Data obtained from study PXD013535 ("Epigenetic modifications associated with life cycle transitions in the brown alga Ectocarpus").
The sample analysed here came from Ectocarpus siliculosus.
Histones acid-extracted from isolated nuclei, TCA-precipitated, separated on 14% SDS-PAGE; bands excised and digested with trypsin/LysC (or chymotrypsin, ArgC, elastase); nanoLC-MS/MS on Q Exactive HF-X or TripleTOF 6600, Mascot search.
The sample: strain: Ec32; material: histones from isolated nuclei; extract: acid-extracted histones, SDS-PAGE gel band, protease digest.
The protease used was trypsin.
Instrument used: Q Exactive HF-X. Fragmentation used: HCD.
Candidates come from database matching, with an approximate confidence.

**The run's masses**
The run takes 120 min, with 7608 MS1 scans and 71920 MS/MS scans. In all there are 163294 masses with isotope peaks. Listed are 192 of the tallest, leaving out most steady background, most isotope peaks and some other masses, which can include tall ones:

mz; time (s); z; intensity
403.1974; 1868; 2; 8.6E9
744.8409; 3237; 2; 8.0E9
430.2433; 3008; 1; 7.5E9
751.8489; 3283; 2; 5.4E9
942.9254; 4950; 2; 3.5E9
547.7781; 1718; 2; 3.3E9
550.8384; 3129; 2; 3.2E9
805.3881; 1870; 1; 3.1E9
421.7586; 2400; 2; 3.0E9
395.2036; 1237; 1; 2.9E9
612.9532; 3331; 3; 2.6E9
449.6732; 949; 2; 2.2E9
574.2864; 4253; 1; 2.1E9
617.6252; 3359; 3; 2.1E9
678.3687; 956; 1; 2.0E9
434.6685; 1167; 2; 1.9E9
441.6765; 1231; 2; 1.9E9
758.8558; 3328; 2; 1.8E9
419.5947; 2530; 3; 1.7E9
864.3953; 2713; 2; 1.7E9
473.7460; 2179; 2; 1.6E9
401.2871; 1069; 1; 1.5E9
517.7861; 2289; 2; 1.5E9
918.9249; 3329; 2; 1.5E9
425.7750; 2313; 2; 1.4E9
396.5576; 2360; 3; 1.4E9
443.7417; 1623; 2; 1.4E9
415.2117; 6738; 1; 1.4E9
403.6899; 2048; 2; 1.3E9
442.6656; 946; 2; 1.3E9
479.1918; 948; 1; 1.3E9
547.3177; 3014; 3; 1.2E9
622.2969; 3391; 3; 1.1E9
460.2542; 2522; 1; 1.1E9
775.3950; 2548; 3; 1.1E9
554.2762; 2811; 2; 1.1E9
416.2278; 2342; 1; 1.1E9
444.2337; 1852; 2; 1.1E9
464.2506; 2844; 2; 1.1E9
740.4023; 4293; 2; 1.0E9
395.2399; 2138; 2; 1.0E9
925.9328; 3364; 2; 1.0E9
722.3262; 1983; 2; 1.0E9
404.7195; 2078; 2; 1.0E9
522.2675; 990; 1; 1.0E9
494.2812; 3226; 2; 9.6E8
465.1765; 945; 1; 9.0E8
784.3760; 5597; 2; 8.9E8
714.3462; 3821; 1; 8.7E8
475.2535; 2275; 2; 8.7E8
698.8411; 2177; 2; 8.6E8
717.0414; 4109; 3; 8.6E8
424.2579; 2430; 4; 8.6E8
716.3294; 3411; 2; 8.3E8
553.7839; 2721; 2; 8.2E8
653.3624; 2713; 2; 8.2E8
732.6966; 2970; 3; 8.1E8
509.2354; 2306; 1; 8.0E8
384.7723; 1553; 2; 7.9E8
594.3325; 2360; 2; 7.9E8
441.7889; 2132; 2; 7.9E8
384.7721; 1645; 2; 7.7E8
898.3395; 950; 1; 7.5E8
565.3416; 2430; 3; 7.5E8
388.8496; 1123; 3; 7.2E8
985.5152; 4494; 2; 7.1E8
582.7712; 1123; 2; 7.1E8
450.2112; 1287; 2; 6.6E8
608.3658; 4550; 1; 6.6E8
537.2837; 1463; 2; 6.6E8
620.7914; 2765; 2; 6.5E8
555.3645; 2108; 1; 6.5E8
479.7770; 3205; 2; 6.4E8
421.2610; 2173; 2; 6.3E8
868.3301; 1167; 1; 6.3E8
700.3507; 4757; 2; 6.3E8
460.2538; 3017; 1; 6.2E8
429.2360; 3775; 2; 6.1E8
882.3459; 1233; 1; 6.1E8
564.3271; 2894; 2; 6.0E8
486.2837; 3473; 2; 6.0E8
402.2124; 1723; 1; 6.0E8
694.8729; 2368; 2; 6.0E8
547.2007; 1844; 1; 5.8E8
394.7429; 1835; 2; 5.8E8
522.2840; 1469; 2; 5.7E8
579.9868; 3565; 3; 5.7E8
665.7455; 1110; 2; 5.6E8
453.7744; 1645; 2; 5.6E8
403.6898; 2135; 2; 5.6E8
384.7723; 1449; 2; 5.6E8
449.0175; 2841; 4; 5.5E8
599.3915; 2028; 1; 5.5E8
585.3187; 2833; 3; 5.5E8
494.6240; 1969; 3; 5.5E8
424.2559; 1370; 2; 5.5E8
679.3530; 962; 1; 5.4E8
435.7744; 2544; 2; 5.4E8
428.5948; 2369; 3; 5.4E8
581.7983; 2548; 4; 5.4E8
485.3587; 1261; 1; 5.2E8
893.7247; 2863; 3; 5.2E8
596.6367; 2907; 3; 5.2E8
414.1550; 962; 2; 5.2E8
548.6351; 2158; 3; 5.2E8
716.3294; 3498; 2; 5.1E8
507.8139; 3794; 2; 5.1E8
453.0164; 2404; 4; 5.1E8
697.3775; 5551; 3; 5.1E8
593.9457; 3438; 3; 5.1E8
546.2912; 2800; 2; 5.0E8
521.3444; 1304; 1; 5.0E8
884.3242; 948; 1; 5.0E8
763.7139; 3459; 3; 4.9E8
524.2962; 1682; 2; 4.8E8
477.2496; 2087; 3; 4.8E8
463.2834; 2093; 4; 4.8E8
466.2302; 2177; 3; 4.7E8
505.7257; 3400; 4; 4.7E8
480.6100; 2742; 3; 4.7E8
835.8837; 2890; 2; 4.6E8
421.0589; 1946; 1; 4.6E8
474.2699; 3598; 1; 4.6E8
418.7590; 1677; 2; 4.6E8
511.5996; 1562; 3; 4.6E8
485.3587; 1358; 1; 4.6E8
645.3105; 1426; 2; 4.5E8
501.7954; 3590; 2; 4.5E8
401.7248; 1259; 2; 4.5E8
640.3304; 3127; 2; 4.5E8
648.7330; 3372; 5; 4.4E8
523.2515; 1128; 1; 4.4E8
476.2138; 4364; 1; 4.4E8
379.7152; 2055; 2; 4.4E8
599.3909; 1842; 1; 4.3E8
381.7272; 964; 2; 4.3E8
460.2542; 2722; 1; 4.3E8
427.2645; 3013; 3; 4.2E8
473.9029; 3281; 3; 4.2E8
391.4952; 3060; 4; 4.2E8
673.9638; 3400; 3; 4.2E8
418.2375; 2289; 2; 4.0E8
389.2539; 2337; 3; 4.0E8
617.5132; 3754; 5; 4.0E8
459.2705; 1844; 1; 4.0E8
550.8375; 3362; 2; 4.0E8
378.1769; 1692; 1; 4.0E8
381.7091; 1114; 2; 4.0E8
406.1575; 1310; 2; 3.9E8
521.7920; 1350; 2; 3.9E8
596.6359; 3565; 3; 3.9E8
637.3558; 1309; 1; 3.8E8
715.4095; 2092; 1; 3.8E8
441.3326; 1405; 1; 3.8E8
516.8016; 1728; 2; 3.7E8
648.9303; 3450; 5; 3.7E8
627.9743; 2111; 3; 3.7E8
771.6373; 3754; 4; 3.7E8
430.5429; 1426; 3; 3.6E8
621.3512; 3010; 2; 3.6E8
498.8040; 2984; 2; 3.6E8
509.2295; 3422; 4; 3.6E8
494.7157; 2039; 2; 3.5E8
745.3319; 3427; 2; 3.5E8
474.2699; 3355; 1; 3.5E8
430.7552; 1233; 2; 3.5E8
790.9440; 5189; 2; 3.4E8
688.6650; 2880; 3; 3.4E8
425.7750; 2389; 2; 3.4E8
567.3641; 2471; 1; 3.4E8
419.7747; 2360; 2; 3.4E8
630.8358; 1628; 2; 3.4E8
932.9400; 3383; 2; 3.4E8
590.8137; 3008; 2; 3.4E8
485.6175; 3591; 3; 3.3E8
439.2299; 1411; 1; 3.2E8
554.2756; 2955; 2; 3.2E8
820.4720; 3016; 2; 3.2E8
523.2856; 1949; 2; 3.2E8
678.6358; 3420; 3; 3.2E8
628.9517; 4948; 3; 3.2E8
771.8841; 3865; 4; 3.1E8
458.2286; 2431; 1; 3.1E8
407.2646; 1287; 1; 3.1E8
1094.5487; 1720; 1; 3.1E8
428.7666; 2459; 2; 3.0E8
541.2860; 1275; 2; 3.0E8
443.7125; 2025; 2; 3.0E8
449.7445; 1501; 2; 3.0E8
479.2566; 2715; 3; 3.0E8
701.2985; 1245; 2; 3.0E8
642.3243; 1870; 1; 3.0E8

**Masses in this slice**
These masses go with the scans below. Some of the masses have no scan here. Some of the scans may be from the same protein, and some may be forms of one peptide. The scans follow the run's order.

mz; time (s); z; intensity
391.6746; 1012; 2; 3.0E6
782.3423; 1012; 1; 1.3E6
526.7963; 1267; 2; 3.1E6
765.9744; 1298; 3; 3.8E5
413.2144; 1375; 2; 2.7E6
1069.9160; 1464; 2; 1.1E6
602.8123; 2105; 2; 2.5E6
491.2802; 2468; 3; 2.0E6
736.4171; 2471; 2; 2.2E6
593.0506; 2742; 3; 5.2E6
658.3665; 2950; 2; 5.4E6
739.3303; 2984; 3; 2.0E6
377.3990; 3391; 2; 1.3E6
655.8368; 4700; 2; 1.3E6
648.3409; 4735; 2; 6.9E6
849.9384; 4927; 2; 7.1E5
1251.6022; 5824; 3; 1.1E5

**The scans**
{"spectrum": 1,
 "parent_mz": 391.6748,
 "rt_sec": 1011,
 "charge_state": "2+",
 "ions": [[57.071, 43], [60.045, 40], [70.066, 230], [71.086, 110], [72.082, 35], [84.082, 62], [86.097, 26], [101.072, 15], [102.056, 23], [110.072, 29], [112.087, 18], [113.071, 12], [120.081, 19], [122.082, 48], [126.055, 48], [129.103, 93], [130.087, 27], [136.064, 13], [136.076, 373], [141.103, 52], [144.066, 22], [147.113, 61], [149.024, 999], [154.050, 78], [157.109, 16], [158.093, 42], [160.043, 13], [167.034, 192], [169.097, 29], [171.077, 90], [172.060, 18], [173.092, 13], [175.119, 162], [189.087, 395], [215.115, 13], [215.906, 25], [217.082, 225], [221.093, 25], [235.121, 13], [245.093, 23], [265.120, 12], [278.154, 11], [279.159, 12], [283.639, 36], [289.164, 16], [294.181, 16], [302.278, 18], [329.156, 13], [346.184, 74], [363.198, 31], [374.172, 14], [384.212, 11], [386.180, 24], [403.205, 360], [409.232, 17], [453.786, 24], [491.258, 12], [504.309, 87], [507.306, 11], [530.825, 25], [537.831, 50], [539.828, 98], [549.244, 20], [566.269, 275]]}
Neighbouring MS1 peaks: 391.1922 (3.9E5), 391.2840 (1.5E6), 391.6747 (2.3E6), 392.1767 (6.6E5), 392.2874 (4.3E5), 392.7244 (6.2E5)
Identified fragments: 175.119: y1; 289.164: y3; 346.184: y4; 403.205: y5; 566.269: y6; 283.639: y6^2; 217.082: b2; 157.109: y1-18; 158.093: y1-17; 215.115: y2-17; 329.156: y4-17; 386.180: y5-17; 549.244: y6-17; 60.045: a1; 189.087: a2; 221.093: int. YG; 102.056: E immonium; 112.087: R-17 immonium; 136.076: Y immonium
Peptide matches:
1. SEYGGGGR: 0.98

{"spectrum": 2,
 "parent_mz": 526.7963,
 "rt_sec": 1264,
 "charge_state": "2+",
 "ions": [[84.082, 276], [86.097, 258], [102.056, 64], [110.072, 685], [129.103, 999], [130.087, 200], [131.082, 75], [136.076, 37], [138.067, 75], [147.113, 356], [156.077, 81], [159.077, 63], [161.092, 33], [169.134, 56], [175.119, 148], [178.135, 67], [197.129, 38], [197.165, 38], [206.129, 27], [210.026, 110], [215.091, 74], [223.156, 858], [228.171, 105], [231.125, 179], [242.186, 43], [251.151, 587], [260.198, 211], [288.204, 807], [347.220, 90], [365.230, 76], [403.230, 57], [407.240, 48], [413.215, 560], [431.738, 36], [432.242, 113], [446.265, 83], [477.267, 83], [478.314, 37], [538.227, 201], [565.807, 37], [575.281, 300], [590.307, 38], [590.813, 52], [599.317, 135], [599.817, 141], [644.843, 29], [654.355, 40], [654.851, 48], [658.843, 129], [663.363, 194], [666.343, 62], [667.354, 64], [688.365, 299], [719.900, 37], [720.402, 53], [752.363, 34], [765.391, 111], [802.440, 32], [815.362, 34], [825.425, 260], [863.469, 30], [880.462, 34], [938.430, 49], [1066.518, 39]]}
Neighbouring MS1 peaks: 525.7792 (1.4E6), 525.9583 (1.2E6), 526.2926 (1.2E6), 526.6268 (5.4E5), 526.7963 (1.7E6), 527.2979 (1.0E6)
Identified fragments: 175.119: y1; 288.204: y2; 403.230: y3; 575.281: y5; 688.365: y6; 825.425: y7; 413.215: y7^2; 477.267: y8^2; 228.171: b2; 365.230: b3; 478.314: b4; 765.391: b7; 347.220: b3-18; 84.082: K-17 immonium; 86.097: L/I immonium; 110.072: H immonium
Peptide matches:
1. VKHIGDDIR: 0.99

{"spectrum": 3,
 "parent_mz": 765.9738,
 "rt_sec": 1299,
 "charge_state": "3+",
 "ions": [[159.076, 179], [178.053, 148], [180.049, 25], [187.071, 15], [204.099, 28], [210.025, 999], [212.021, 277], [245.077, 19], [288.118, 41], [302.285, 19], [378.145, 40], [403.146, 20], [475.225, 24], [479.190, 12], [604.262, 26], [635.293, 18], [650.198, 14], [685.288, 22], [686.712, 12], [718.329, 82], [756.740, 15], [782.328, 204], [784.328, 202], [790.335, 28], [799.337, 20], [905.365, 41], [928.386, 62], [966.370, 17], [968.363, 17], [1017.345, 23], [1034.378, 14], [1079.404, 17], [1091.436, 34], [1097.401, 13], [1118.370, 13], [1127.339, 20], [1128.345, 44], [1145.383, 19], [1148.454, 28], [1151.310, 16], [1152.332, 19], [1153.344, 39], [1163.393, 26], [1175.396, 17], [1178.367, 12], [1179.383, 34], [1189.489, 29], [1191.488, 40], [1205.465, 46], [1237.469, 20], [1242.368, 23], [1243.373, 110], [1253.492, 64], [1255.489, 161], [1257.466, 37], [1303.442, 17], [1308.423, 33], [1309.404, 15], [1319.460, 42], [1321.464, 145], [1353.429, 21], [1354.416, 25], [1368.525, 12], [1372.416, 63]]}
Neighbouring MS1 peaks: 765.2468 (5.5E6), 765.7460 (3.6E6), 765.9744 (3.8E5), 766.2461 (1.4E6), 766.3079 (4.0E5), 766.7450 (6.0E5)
Identified fragments: 475.225: y5; 604.262: y6; 790.335: y8; 905.365: y9; 1034.378: y10; 1205.465: y13; 1368.525: y14; 685.288: b9; 799.337: b11; 928.386: b12; 1091.436: b13; 1148.454: b14; 968.363: b23^2; 782.328: b11-17
Peptide matches:
1. RGGGGGGGEGGEYGGGEN(+0.98)GEEGGEGR: 0.90

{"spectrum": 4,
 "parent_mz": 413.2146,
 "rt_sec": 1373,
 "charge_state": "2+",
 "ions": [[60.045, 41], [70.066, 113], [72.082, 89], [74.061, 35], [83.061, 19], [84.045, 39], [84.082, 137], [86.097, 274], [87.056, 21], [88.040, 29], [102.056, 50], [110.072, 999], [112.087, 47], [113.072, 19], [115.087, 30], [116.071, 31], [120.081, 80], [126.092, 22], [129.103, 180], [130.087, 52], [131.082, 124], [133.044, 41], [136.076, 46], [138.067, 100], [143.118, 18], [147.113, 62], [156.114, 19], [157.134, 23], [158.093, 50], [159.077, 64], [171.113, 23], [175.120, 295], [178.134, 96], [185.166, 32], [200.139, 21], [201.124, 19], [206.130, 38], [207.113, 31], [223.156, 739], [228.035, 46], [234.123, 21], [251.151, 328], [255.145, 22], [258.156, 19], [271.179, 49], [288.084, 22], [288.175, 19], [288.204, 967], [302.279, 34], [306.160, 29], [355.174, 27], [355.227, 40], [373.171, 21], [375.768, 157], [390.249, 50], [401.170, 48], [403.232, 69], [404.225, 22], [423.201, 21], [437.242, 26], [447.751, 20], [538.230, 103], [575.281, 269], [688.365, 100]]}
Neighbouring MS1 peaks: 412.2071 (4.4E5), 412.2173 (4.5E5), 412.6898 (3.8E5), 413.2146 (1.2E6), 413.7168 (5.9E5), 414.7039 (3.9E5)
Compared with scan 2, this peptide measures about 227.16 Da lighter. Recurring here: that scan's y1, y2, y3, y5 and y6. Moved by the same mass: that scan's b4 to 251.151 (b2 here), b7 to 538.230 (b5 here).
Identified fragments: 175.120: y1; 288.204: y2; 403.232: y3; 575.281: y5; 688.365: y6; 251.151: b2; 423.201: b4; 538.230: b5; 158.093: y1-17; 271.179: y2-17; 223.156: a2; 143.118: int. IG-28; 171.113: int. IG; 288.084: int. GDD; 401.170: int. IGDD; 86.097: L/I immonium; 88.040: D immonium; 110.072: H immonium; 112.087: R-17 immonium
Peptide matches:
1. HIGDDIR: 0.99

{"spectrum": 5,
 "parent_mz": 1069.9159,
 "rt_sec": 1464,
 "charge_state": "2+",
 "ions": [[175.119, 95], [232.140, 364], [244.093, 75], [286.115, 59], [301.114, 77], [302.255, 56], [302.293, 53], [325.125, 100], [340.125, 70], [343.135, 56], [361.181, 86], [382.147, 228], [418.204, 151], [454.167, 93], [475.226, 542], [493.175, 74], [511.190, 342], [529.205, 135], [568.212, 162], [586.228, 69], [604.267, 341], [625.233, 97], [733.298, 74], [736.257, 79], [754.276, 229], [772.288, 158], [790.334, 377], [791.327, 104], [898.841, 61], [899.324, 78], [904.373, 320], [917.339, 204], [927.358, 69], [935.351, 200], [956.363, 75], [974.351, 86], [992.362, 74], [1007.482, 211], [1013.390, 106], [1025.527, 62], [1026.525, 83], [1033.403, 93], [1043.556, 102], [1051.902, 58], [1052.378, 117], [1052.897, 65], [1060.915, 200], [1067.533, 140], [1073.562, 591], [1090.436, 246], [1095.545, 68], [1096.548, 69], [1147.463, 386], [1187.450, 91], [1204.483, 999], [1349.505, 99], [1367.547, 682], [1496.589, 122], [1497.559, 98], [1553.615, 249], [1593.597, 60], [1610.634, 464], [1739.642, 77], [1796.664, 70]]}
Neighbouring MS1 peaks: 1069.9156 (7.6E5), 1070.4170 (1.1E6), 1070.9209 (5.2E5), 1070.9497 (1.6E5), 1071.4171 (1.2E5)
Compared with scan 3, this peptide measures about 157.08 Da lighter. The peaks in common include that scan's y5, y6 and y8.
Identified fragments: 175.119: y1; 232.140: y2; 361.181: y3; 418.204: y4; 475.226: y5; 604.267: y6; 733.298: y7; 790.334: y8; 904.373: y9; 1033.403: y10; 1090.436: y11; 1147.463: y12; 1204.483: y13; 1367.547: y14; 1496.589: y15; 1553.615: y16; 1610.634: y17; 1796.664: y19; 898.841: y19^2; 927.358: y20^2; 286.115: b5; 343.135: b6; 529.205: b8; 586.228: b9; 772.288: b11; 935.351: b12; 992.362: b13; 1349.505: b17; 1187.450: y13-17; 1593.597: y17-17; 325.125: b6-18; 382.147: b7-18; 511.190: b8-18; 568.212: b9-18; 625.233: b10-18; 754.276: b11-18; 917.339: b12-18; 974.351: b13-18; 1060.915: p-18^2; 244.093: int. EN; 301.114: int. GEN
Peptide matches:
1. GGGGGGGEGGEYGGGENGEEGGEGR: 0.99

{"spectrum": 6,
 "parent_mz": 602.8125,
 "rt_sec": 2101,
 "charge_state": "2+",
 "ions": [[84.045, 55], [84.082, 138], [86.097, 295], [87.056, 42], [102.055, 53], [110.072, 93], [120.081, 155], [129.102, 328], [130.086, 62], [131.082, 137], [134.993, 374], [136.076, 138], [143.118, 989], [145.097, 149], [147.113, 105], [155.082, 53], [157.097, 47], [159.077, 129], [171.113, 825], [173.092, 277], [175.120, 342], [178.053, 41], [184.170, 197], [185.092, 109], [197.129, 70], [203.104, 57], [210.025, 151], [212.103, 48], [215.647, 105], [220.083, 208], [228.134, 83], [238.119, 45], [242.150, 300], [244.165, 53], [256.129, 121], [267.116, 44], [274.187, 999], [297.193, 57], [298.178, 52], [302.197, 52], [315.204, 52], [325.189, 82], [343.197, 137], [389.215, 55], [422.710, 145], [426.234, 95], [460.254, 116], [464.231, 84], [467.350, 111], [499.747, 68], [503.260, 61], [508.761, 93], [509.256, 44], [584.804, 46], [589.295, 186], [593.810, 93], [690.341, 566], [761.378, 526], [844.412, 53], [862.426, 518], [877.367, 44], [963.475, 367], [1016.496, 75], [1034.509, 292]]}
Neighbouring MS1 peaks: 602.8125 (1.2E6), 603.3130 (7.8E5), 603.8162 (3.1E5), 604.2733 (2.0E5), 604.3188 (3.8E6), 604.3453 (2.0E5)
Identified fragments: 175.120: y1; 274.187: y2; 389.215: y3; 460.254: y4; 589.295: y5; 690.341: y6; 761.378: y7; 862.426: y8; 963.475: y9; 1034.509: y10; 171.113: b2; 242.150: b3; 343.197: b4; 844.412: y8-18; 422.710: y8-18^2; 1016.496: y10-18; 508.761: y10-18^2; 325.189: b4-18; 426.234: b5-18; 143.118: a2; 315.204: a4; 593.810: p-18^2; 145.097: int. AT-28; 155.082: int. AT-18; 173.092: int. AT; 185.092: int. TT-18; 203.104: int. TT; 84.045: E-18 immonium; 86.097: L/I immonium; 102.055: E immonium
Peptide matches:
1. GIATTATEADVR: 0.99

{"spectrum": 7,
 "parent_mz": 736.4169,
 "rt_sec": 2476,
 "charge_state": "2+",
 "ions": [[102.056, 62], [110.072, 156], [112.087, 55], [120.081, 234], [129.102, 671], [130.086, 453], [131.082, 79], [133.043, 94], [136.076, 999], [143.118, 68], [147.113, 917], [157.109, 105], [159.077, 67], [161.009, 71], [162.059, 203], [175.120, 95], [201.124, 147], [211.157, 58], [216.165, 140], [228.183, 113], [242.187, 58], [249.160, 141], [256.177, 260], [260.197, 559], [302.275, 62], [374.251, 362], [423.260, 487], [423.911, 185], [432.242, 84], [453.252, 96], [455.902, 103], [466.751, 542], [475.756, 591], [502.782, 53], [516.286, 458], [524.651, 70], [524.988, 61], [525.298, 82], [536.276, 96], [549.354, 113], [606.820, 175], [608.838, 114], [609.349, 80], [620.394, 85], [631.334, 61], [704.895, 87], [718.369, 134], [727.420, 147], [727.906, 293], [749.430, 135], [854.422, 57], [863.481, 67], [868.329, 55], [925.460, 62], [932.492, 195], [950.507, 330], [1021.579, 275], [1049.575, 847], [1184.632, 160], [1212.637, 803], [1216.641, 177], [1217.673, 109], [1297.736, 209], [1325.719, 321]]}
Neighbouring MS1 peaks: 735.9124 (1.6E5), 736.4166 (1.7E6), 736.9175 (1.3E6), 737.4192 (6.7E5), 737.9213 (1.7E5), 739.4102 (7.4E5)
Identified fragments: 147.113: y1; 260.197: y2; 423.260: y3; 608.838: y11^2; 256.177: b2; 549.354: b5; 620.394: b6; 749.430: b7; 863.481: b8; 432.242: b8^2; 950.507: b9; 475.756: b9^2; 1049.575: b10; 525.298: b10^2; 1212.637: b11; 606.820: b11^2; 1325.719: b12; 129.102: y1-18; 130.086: y1-17; 242.187: y2-18; 502.782: y9-18^2; 932.492: b9-18; 466.751: b9-18^2; 516.286: b10-18^2; 228.183: a2; 1021.579: a10; 1297.736: a12; 727.420: p-18^2; 727.906: p-17^2; 102.056: E immonium; 112.087: R-17 immonium; 136.076: Y immonium
Peptide matches:
1. RVPPVAENSVYIK: 0.99

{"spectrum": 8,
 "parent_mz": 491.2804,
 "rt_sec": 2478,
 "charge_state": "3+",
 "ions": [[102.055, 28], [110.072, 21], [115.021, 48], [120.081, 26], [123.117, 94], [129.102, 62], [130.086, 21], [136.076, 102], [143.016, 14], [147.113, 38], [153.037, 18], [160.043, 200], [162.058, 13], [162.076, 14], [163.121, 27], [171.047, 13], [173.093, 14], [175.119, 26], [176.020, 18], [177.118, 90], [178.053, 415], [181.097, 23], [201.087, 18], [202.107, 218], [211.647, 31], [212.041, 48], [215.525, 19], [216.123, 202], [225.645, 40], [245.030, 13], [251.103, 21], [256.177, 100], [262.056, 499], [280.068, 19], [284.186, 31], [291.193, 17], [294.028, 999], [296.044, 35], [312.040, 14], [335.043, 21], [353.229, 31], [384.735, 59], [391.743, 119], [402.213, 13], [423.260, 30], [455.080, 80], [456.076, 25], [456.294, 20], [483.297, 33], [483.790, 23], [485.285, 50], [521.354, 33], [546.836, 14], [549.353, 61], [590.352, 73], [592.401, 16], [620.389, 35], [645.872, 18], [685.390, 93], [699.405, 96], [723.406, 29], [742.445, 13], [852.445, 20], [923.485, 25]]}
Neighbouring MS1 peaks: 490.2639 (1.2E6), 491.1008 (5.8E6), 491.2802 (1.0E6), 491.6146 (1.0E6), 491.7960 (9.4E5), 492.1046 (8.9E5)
The same neutral mass as scan 7, at another charge and at about the same time. The peaks in common include scan 7's b2, b5, b6, y1 and y3.
Identified fragments: 147.113: y1; 423.260: y3; 723.406: y6; 852.445: y7; 923.485: y8; 256.177: b2; 353.229: b3; 177.118: b3^2; 225.645: b4^2; 549.353: b5; 620.389: b6; 129.102: y1-18; 130.086: y1-17; 120.081: b2-17^2; 521.354: a5; 102.055: E immonium; 136.076: Y immonium
Peptide matches:
1. RVPPVAENSVYIK: 0.90

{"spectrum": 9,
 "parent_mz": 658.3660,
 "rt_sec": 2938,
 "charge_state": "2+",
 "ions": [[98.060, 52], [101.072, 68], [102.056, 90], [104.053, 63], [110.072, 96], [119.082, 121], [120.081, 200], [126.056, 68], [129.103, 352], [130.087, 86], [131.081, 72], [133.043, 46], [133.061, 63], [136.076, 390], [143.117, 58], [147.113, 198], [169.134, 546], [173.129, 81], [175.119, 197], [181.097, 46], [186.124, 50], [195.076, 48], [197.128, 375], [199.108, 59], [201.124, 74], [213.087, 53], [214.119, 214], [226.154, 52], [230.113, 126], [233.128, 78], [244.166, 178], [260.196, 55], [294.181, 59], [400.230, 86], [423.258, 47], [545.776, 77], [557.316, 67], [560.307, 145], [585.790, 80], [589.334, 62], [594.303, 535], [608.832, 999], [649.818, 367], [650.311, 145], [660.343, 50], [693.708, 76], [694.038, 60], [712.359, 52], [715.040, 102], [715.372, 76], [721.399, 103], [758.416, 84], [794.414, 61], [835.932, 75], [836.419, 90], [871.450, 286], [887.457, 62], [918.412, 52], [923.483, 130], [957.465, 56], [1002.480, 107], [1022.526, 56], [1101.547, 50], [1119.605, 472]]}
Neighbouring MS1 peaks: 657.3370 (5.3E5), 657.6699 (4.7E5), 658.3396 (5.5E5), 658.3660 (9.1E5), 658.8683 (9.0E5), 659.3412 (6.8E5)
Relative to scan 7, the neutral mass is about 156.10 Da lighter. Recurring here: scan 7's y1, y2, y3 and y11^2.
Identified fragments: 147.113: y1; 260.196: y2; 423.258: y3; 923.483: y8; 1119.605: y10; 560.307: y10^2; 608.832: y11^2; 197.128: b2; 294.181: b3; 129.103: y1-18; 130.087: y1-17; 169.134: a2; 102.056: E immonium; 136.076: Y immonium
Peptide matches:
1. VPPVAENSVYIK: 0.99

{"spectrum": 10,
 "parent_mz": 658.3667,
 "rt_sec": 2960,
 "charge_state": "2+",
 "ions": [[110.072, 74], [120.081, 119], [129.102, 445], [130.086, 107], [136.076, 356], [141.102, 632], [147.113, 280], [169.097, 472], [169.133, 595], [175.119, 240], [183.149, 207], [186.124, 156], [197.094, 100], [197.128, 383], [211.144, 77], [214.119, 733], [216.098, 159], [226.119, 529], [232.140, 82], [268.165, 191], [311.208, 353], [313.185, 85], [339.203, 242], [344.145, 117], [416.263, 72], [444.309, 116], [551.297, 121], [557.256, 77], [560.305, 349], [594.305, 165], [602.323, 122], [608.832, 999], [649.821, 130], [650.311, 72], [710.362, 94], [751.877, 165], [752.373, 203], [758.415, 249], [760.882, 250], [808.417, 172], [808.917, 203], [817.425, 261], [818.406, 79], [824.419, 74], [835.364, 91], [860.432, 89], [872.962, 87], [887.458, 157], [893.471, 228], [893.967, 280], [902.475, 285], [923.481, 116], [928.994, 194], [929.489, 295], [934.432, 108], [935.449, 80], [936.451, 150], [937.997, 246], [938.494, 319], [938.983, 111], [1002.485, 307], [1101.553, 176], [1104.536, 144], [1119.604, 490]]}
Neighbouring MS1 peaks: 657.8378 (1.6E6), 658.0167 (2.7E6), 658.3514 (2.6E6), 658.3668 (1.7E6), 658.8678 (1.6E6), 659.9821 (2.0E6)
The same precursor as scan 9 and at about the same time. Recurring here: that scan's b2, y1, y8, y10, y10^2 and y11^2.
Identified fragments: 147.113: y1; 923.481: y8; 1119.604: y10; 560.305: y10^2; 608.832: y11^2; 197.128: b2; 893.471: b9; 129.102: y1-18; 130.086: y1-17; 551.297: y10-18^2; 169.133: a2; 268.165: int. PVA; 136.076: Y immonium
Peptide matches:
1. VPPVAENSVYIK: 0.90

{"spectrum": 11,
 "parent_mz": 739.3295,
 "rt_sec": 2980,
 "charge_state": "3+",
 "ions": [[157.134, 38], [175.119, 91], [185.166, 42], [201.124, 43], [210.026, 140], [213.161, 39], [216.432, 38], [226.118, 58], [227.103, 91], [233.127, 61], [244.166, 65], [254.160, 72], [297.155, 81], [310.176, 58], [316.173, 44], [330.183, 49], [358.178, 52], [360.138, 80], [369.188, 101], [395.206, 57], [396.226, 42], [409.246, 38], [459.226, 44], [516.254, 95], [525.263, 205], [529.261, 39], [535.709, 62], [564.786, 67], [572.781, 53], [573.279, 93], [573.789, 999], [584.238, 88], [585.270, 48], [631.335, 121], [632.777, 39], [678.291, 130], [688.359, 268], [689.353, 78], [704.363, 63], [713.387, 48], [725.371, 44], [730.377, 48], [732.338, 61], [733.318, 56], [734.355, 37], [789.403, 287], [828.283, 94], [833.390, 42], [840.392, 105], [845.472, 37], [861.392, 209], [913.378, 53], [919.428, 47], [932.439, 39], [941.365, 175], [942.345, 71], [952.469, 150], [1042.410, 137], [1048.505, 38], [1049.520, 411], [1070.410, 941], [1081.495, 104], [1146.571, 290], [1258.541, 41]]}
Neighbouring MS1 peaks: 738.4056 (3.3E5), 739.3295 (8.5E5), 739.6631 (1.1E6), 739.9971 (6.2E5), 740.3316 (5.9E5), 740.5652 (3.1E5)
Identified fragments: none
Peptide matches: unassigned

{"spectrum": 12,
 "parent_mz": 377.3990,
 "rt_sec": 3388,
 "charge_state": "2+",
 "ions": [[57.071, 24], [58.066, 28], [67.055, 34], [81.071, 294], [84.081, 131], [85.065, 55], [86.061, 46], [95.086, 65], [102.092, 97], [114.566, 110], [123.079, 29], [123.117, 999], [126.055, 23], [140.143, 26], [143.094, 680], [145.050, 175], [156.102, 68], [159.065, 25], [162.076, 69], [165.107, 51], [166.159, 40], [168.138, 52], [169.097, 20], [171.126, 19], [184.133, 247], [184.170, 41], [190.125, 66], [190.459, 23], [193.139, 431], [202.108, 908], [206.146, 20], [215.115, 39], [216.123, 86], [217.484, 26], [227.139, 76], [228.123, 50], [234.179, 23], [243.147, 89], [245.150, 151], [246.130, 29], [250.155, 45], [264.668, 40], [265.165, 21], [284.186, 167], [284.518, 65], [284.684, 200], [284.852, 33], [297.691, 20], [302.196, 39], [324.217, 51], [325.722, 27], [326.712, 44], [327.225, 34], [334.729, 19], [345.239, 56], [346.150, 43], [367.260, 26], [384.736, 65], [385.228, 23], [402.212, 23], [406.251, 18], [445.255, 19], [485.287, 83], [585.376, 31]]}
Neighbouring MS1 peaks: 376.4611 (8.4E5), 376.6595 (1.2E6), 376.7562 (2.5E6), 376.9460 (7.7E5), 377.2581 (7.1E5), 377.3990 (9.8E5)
Identified fragments: none
Peptide matches: unknown

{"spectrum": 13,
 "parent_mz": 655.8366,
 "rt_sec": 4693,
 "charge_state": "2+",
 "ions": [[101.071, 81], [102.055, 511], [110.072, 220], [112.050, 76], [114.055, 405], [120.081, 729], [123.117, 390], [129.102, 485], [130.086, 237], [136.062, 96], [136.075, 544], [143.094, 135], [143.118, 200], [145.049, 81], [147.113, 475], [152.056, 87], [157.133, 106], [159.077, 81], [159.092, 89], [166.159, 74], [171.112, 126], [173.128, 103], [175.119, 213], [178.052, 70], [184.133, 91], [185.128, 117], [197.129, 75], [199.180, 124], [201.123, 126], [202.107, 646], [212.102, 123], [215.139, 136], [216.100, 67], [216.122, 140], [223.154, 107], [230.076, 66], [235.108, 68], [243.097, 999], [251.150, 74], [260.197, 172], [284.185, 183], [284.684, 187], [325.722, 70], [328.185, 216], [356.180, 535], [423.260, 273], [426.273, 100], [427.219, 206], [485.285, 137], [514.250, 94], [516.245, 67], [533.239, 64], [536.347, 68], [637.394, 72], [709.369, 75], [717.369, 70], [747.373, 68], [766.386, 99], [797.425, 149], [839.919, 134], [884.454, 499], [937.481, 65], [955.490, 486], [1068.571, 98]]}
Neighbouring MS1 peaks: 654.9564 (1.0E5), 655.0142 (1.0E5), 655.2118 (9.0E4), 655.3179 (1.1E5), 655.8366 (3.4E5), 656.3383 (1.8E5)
Identified fragments: 147.113: y1; 260.197: y2; 423.260: y3; 536.347: y4; 637.394: y5; 797.425: y6; 884.454: y7; 955.490: y8; 1068.571: y9; 114.055: b1; 243.097: b2; 356.180: b3; 427.219: b4; 514.250: b5; 129.102: y1-18; 130.086: y1-17; 937.481: y8-18; 328.185: a3; 157.133: int. LA-28; 159.077: int. AS; 185.128: int. LA; 197.129: int. TI-18; 215.139: int. TI; 102.055: E immonium; 136.075: Y immonium
Peptide matches:
1. (+42.01)-AELASC(+57.02)TIYIK: 0.99

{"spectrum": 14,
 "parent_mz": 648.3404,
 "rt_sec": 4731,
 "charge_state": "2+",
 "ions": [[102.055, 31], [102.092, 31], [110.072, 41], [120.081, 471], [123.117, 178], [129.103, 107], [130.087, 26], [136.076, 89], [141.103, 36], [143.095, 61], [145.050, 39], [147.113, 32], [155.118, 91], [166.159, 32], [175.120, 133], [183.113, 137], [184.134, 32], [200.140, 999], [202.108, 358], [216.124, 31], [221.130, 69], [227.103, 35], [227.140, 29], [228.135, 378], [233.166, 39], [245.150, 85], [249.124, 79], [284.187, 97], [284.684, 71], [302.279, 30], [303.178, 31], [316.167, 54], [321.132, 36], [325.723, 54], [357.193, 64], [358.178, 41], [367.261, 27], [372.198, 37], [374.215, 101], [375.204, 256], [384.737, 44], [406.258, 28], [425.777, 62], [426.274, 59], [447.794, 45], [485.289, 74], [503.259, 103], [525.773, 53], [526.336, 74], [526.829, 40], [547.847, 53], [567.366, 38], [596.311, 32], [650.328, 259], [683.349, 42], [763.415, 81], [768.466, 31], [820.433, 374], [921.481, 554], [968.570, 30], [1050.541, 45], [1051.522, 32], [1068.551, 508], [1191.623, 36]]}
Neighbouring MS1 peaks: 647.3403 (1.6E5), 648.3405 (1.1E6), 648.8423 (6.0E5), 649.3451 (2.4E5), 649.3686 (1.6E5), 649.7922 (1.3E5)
Identified fragments: 175.120: y1; 303.178: y2; 374.215: y3; 503.259: y4; 650.328: y5; 763.415: y6; 820.433: y7; 921.481: y8; 1068.551: y9; 228.135: b2; 375.204: b3; 1050.541: y9-18; 1051.522: y9-17; 525.773: y9-18^2; 357.193: b3-18; 358.178: b3-17; 200.140: a2; 221.130: int. FT-28; 249.124: int. FT; 102.055: E immonium; 120.081: F immonium
Peptide matches:
1. NLFTGLFEAQR: 0.99

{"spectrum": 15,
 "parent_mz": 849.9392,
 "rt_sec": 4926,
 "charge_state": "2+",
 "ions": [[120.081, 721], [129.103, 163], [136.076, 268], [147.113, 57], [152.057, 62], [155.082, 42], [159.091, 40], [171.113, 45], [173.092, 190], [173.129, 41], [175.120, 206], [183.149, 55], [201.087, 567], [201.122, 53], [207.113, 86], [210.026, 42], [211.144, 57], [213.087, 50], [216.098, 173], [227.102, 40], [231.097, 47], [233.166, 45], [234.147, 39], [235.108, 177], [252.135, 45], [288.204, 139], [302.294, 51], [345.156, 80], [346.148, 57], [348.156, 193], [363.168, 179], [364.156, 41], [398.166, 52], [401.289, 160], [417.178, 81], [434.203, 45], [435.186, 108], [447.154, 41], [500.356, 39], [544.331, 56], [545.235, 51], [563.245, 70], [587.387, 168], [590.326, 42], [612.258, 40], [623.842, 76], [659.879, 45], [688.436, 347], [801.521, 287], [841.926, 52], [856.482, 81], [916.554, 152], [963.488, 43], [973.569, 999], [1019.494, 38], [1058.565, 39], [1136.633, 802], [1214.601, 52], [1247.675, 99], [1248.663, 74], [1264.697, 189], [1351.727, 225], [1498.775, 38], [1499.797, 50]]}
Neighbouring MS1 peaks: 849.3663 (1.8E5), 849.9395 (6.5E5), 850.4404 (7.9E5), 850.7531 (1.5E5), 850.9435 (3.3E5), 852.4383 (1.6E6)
Identified fragments: 175.120: y1; 288.204: y2; 401.289: y3; 500.356: y4; 587.387: y5; 688.436: y6; 801.521: y7; 916.554: y8; 973.569: y9; 1136.633: y10; 1264.697: y11; 1351.727: y12; 1498.775: y13; 201.087: b2; 348.156: b3; 435.186: b4; 563.245: b5; 1247.675: y11-17; 623.842: y11-18^2; 417.178: b4-18; 545.235: b5-18; 173.092: a2; 207.113: int. FS-28; 216.098: int. SQ; 235.108: int. FS; 345.156: int. FSQ-18; 363.168: int. FSQ; 120.081: F immonium; 136.076: Y immonium
Peptide matches:
1. AEFSQYGDITSVILR: 0.99

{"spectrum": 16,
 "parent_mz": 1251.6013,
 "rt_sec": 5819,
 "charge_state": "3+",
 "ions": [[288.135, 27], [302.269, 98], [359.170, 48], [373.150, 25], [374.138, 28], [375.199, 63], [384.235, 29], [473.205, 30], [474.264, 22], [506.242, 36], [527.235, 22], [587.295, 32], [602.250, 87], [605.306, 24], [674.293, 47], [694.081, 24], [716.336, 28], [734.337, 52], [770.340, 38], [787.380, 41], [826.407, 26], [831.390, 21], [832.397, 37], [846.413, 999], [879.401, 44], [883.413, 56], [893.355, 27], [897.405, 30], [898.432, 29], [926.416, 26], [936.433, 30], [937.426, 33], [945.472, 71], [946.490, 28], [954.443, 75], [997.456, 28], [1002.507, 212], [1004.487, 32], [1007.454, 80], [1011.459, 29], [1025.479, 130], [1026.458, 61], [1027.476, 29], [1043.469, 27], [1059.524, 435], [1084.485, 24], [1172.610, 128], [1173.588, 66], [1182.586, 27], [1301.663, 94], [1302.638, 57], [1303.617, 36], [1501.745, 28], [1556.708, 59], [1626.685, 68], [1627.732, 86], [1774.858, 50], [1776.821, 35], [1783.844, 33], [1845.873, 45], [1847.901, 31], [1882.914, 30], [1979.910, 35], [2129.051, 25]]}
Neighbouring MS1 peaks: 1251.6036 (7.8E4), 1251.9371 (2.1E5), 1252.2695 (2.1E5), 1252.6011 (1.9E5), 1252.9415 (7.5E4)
Identified fragments: 846.413: y7; 945.472: y8; 1002.507: y9; 1059.524: y10; 1172.610: y11; 1301.663: y12; 1501.745: y14; 1774.858: y17; 1845.873: y18; 288.135: b2; 359.170: b3; 506.242: b4; 605.306: b5; 734.337: b6; 897.405: b7; 954.443: b8; 1025.479: b9; 1626.685: b14; 587.295: b5-18; 716.336: b6-18; 879.401: b7-18; 936.433: b8-18; 1007.454: b9-18; 1776.821: b16-18; 374.138: int. PEM(+15.99); 473.205: int. PEM(+15.99)V; 602.250: int. PEM(+15.99)VE
Peptide matches:
1. TWAFVEYGAPEM(+15.99)VEPAIAGSESLELGGVPC(+57.02)TVEAR(+14.02): 0.98

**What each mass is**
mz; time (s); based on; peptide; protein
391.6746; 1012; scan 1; SEYGGGGR; Polyadenylate binding protein (D8LJ02)
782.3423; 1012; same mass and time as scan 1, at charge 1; SEYGGGGR; Polyadenylate binding protein (D8LJ02)
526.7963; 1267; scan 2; VKHIGDDIR; Polyadenylate binding protein (D8LJ02)
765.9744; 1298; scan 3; RGGGGGGGEGGEYGGGEN(+0.98)GEEGGEGR; Polyadenylate binding protein (D8LJ02)
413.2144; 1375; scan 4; HIGDDIR; Polyadenylate binding protein (D8LJ02)
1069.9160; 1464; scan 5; GGGGGGGEGGEYGGGENGEEGGEGR; Polyadenylate binding protein (D8LJ02)
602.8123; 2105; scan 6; GIATTATEADVR; Polyadenylate binding protein (D8LJ02)
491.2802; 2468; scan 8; RVPPVAENSVYIK; Polyadenylate binding protein (D8LJ02)
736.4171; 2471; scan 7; RVPPVAENSVYIK; Polyadenylate binding protein (D8LJ02)
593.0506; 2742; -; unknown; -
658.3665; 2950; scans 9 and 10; VPPVAENSVYIK; Polyadenylate binding protein (D8LJ02)
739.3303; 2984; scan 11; unknown; -
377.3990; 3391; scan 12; unknown; -
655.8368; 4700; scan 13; (+42.01)-AELASC(+57.02)TIYIK; Polyadenylate binding protein (D8LJ02)
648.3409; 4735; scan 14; NLFTGLFEAQR; Polyadenylate binding protein (D8LJ02)
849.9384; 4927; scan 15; AEFSQYGDITSVILR; Polyadenylate binding protein (D8LJ02)
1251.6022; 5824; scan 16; TWAFVEYGAPEM(+15.99)VEPAIAGSESLELGGVPC(+57.02)TVEAR(+14.02); Polyadenylate binding protein (D8LJ02)

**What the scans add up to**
- Scans 1, 2, 3, 4, 5, 6, 7, 8, 9, 10, 13, 14, 15 and 16: 12 peptides of Polyadenylate binding protein (Esi_0023_0153, D8LJ02). These scans cover residues 2-24, 112-122, 197-222, 225-237, 250-308 and 316-323 of its 344 residues.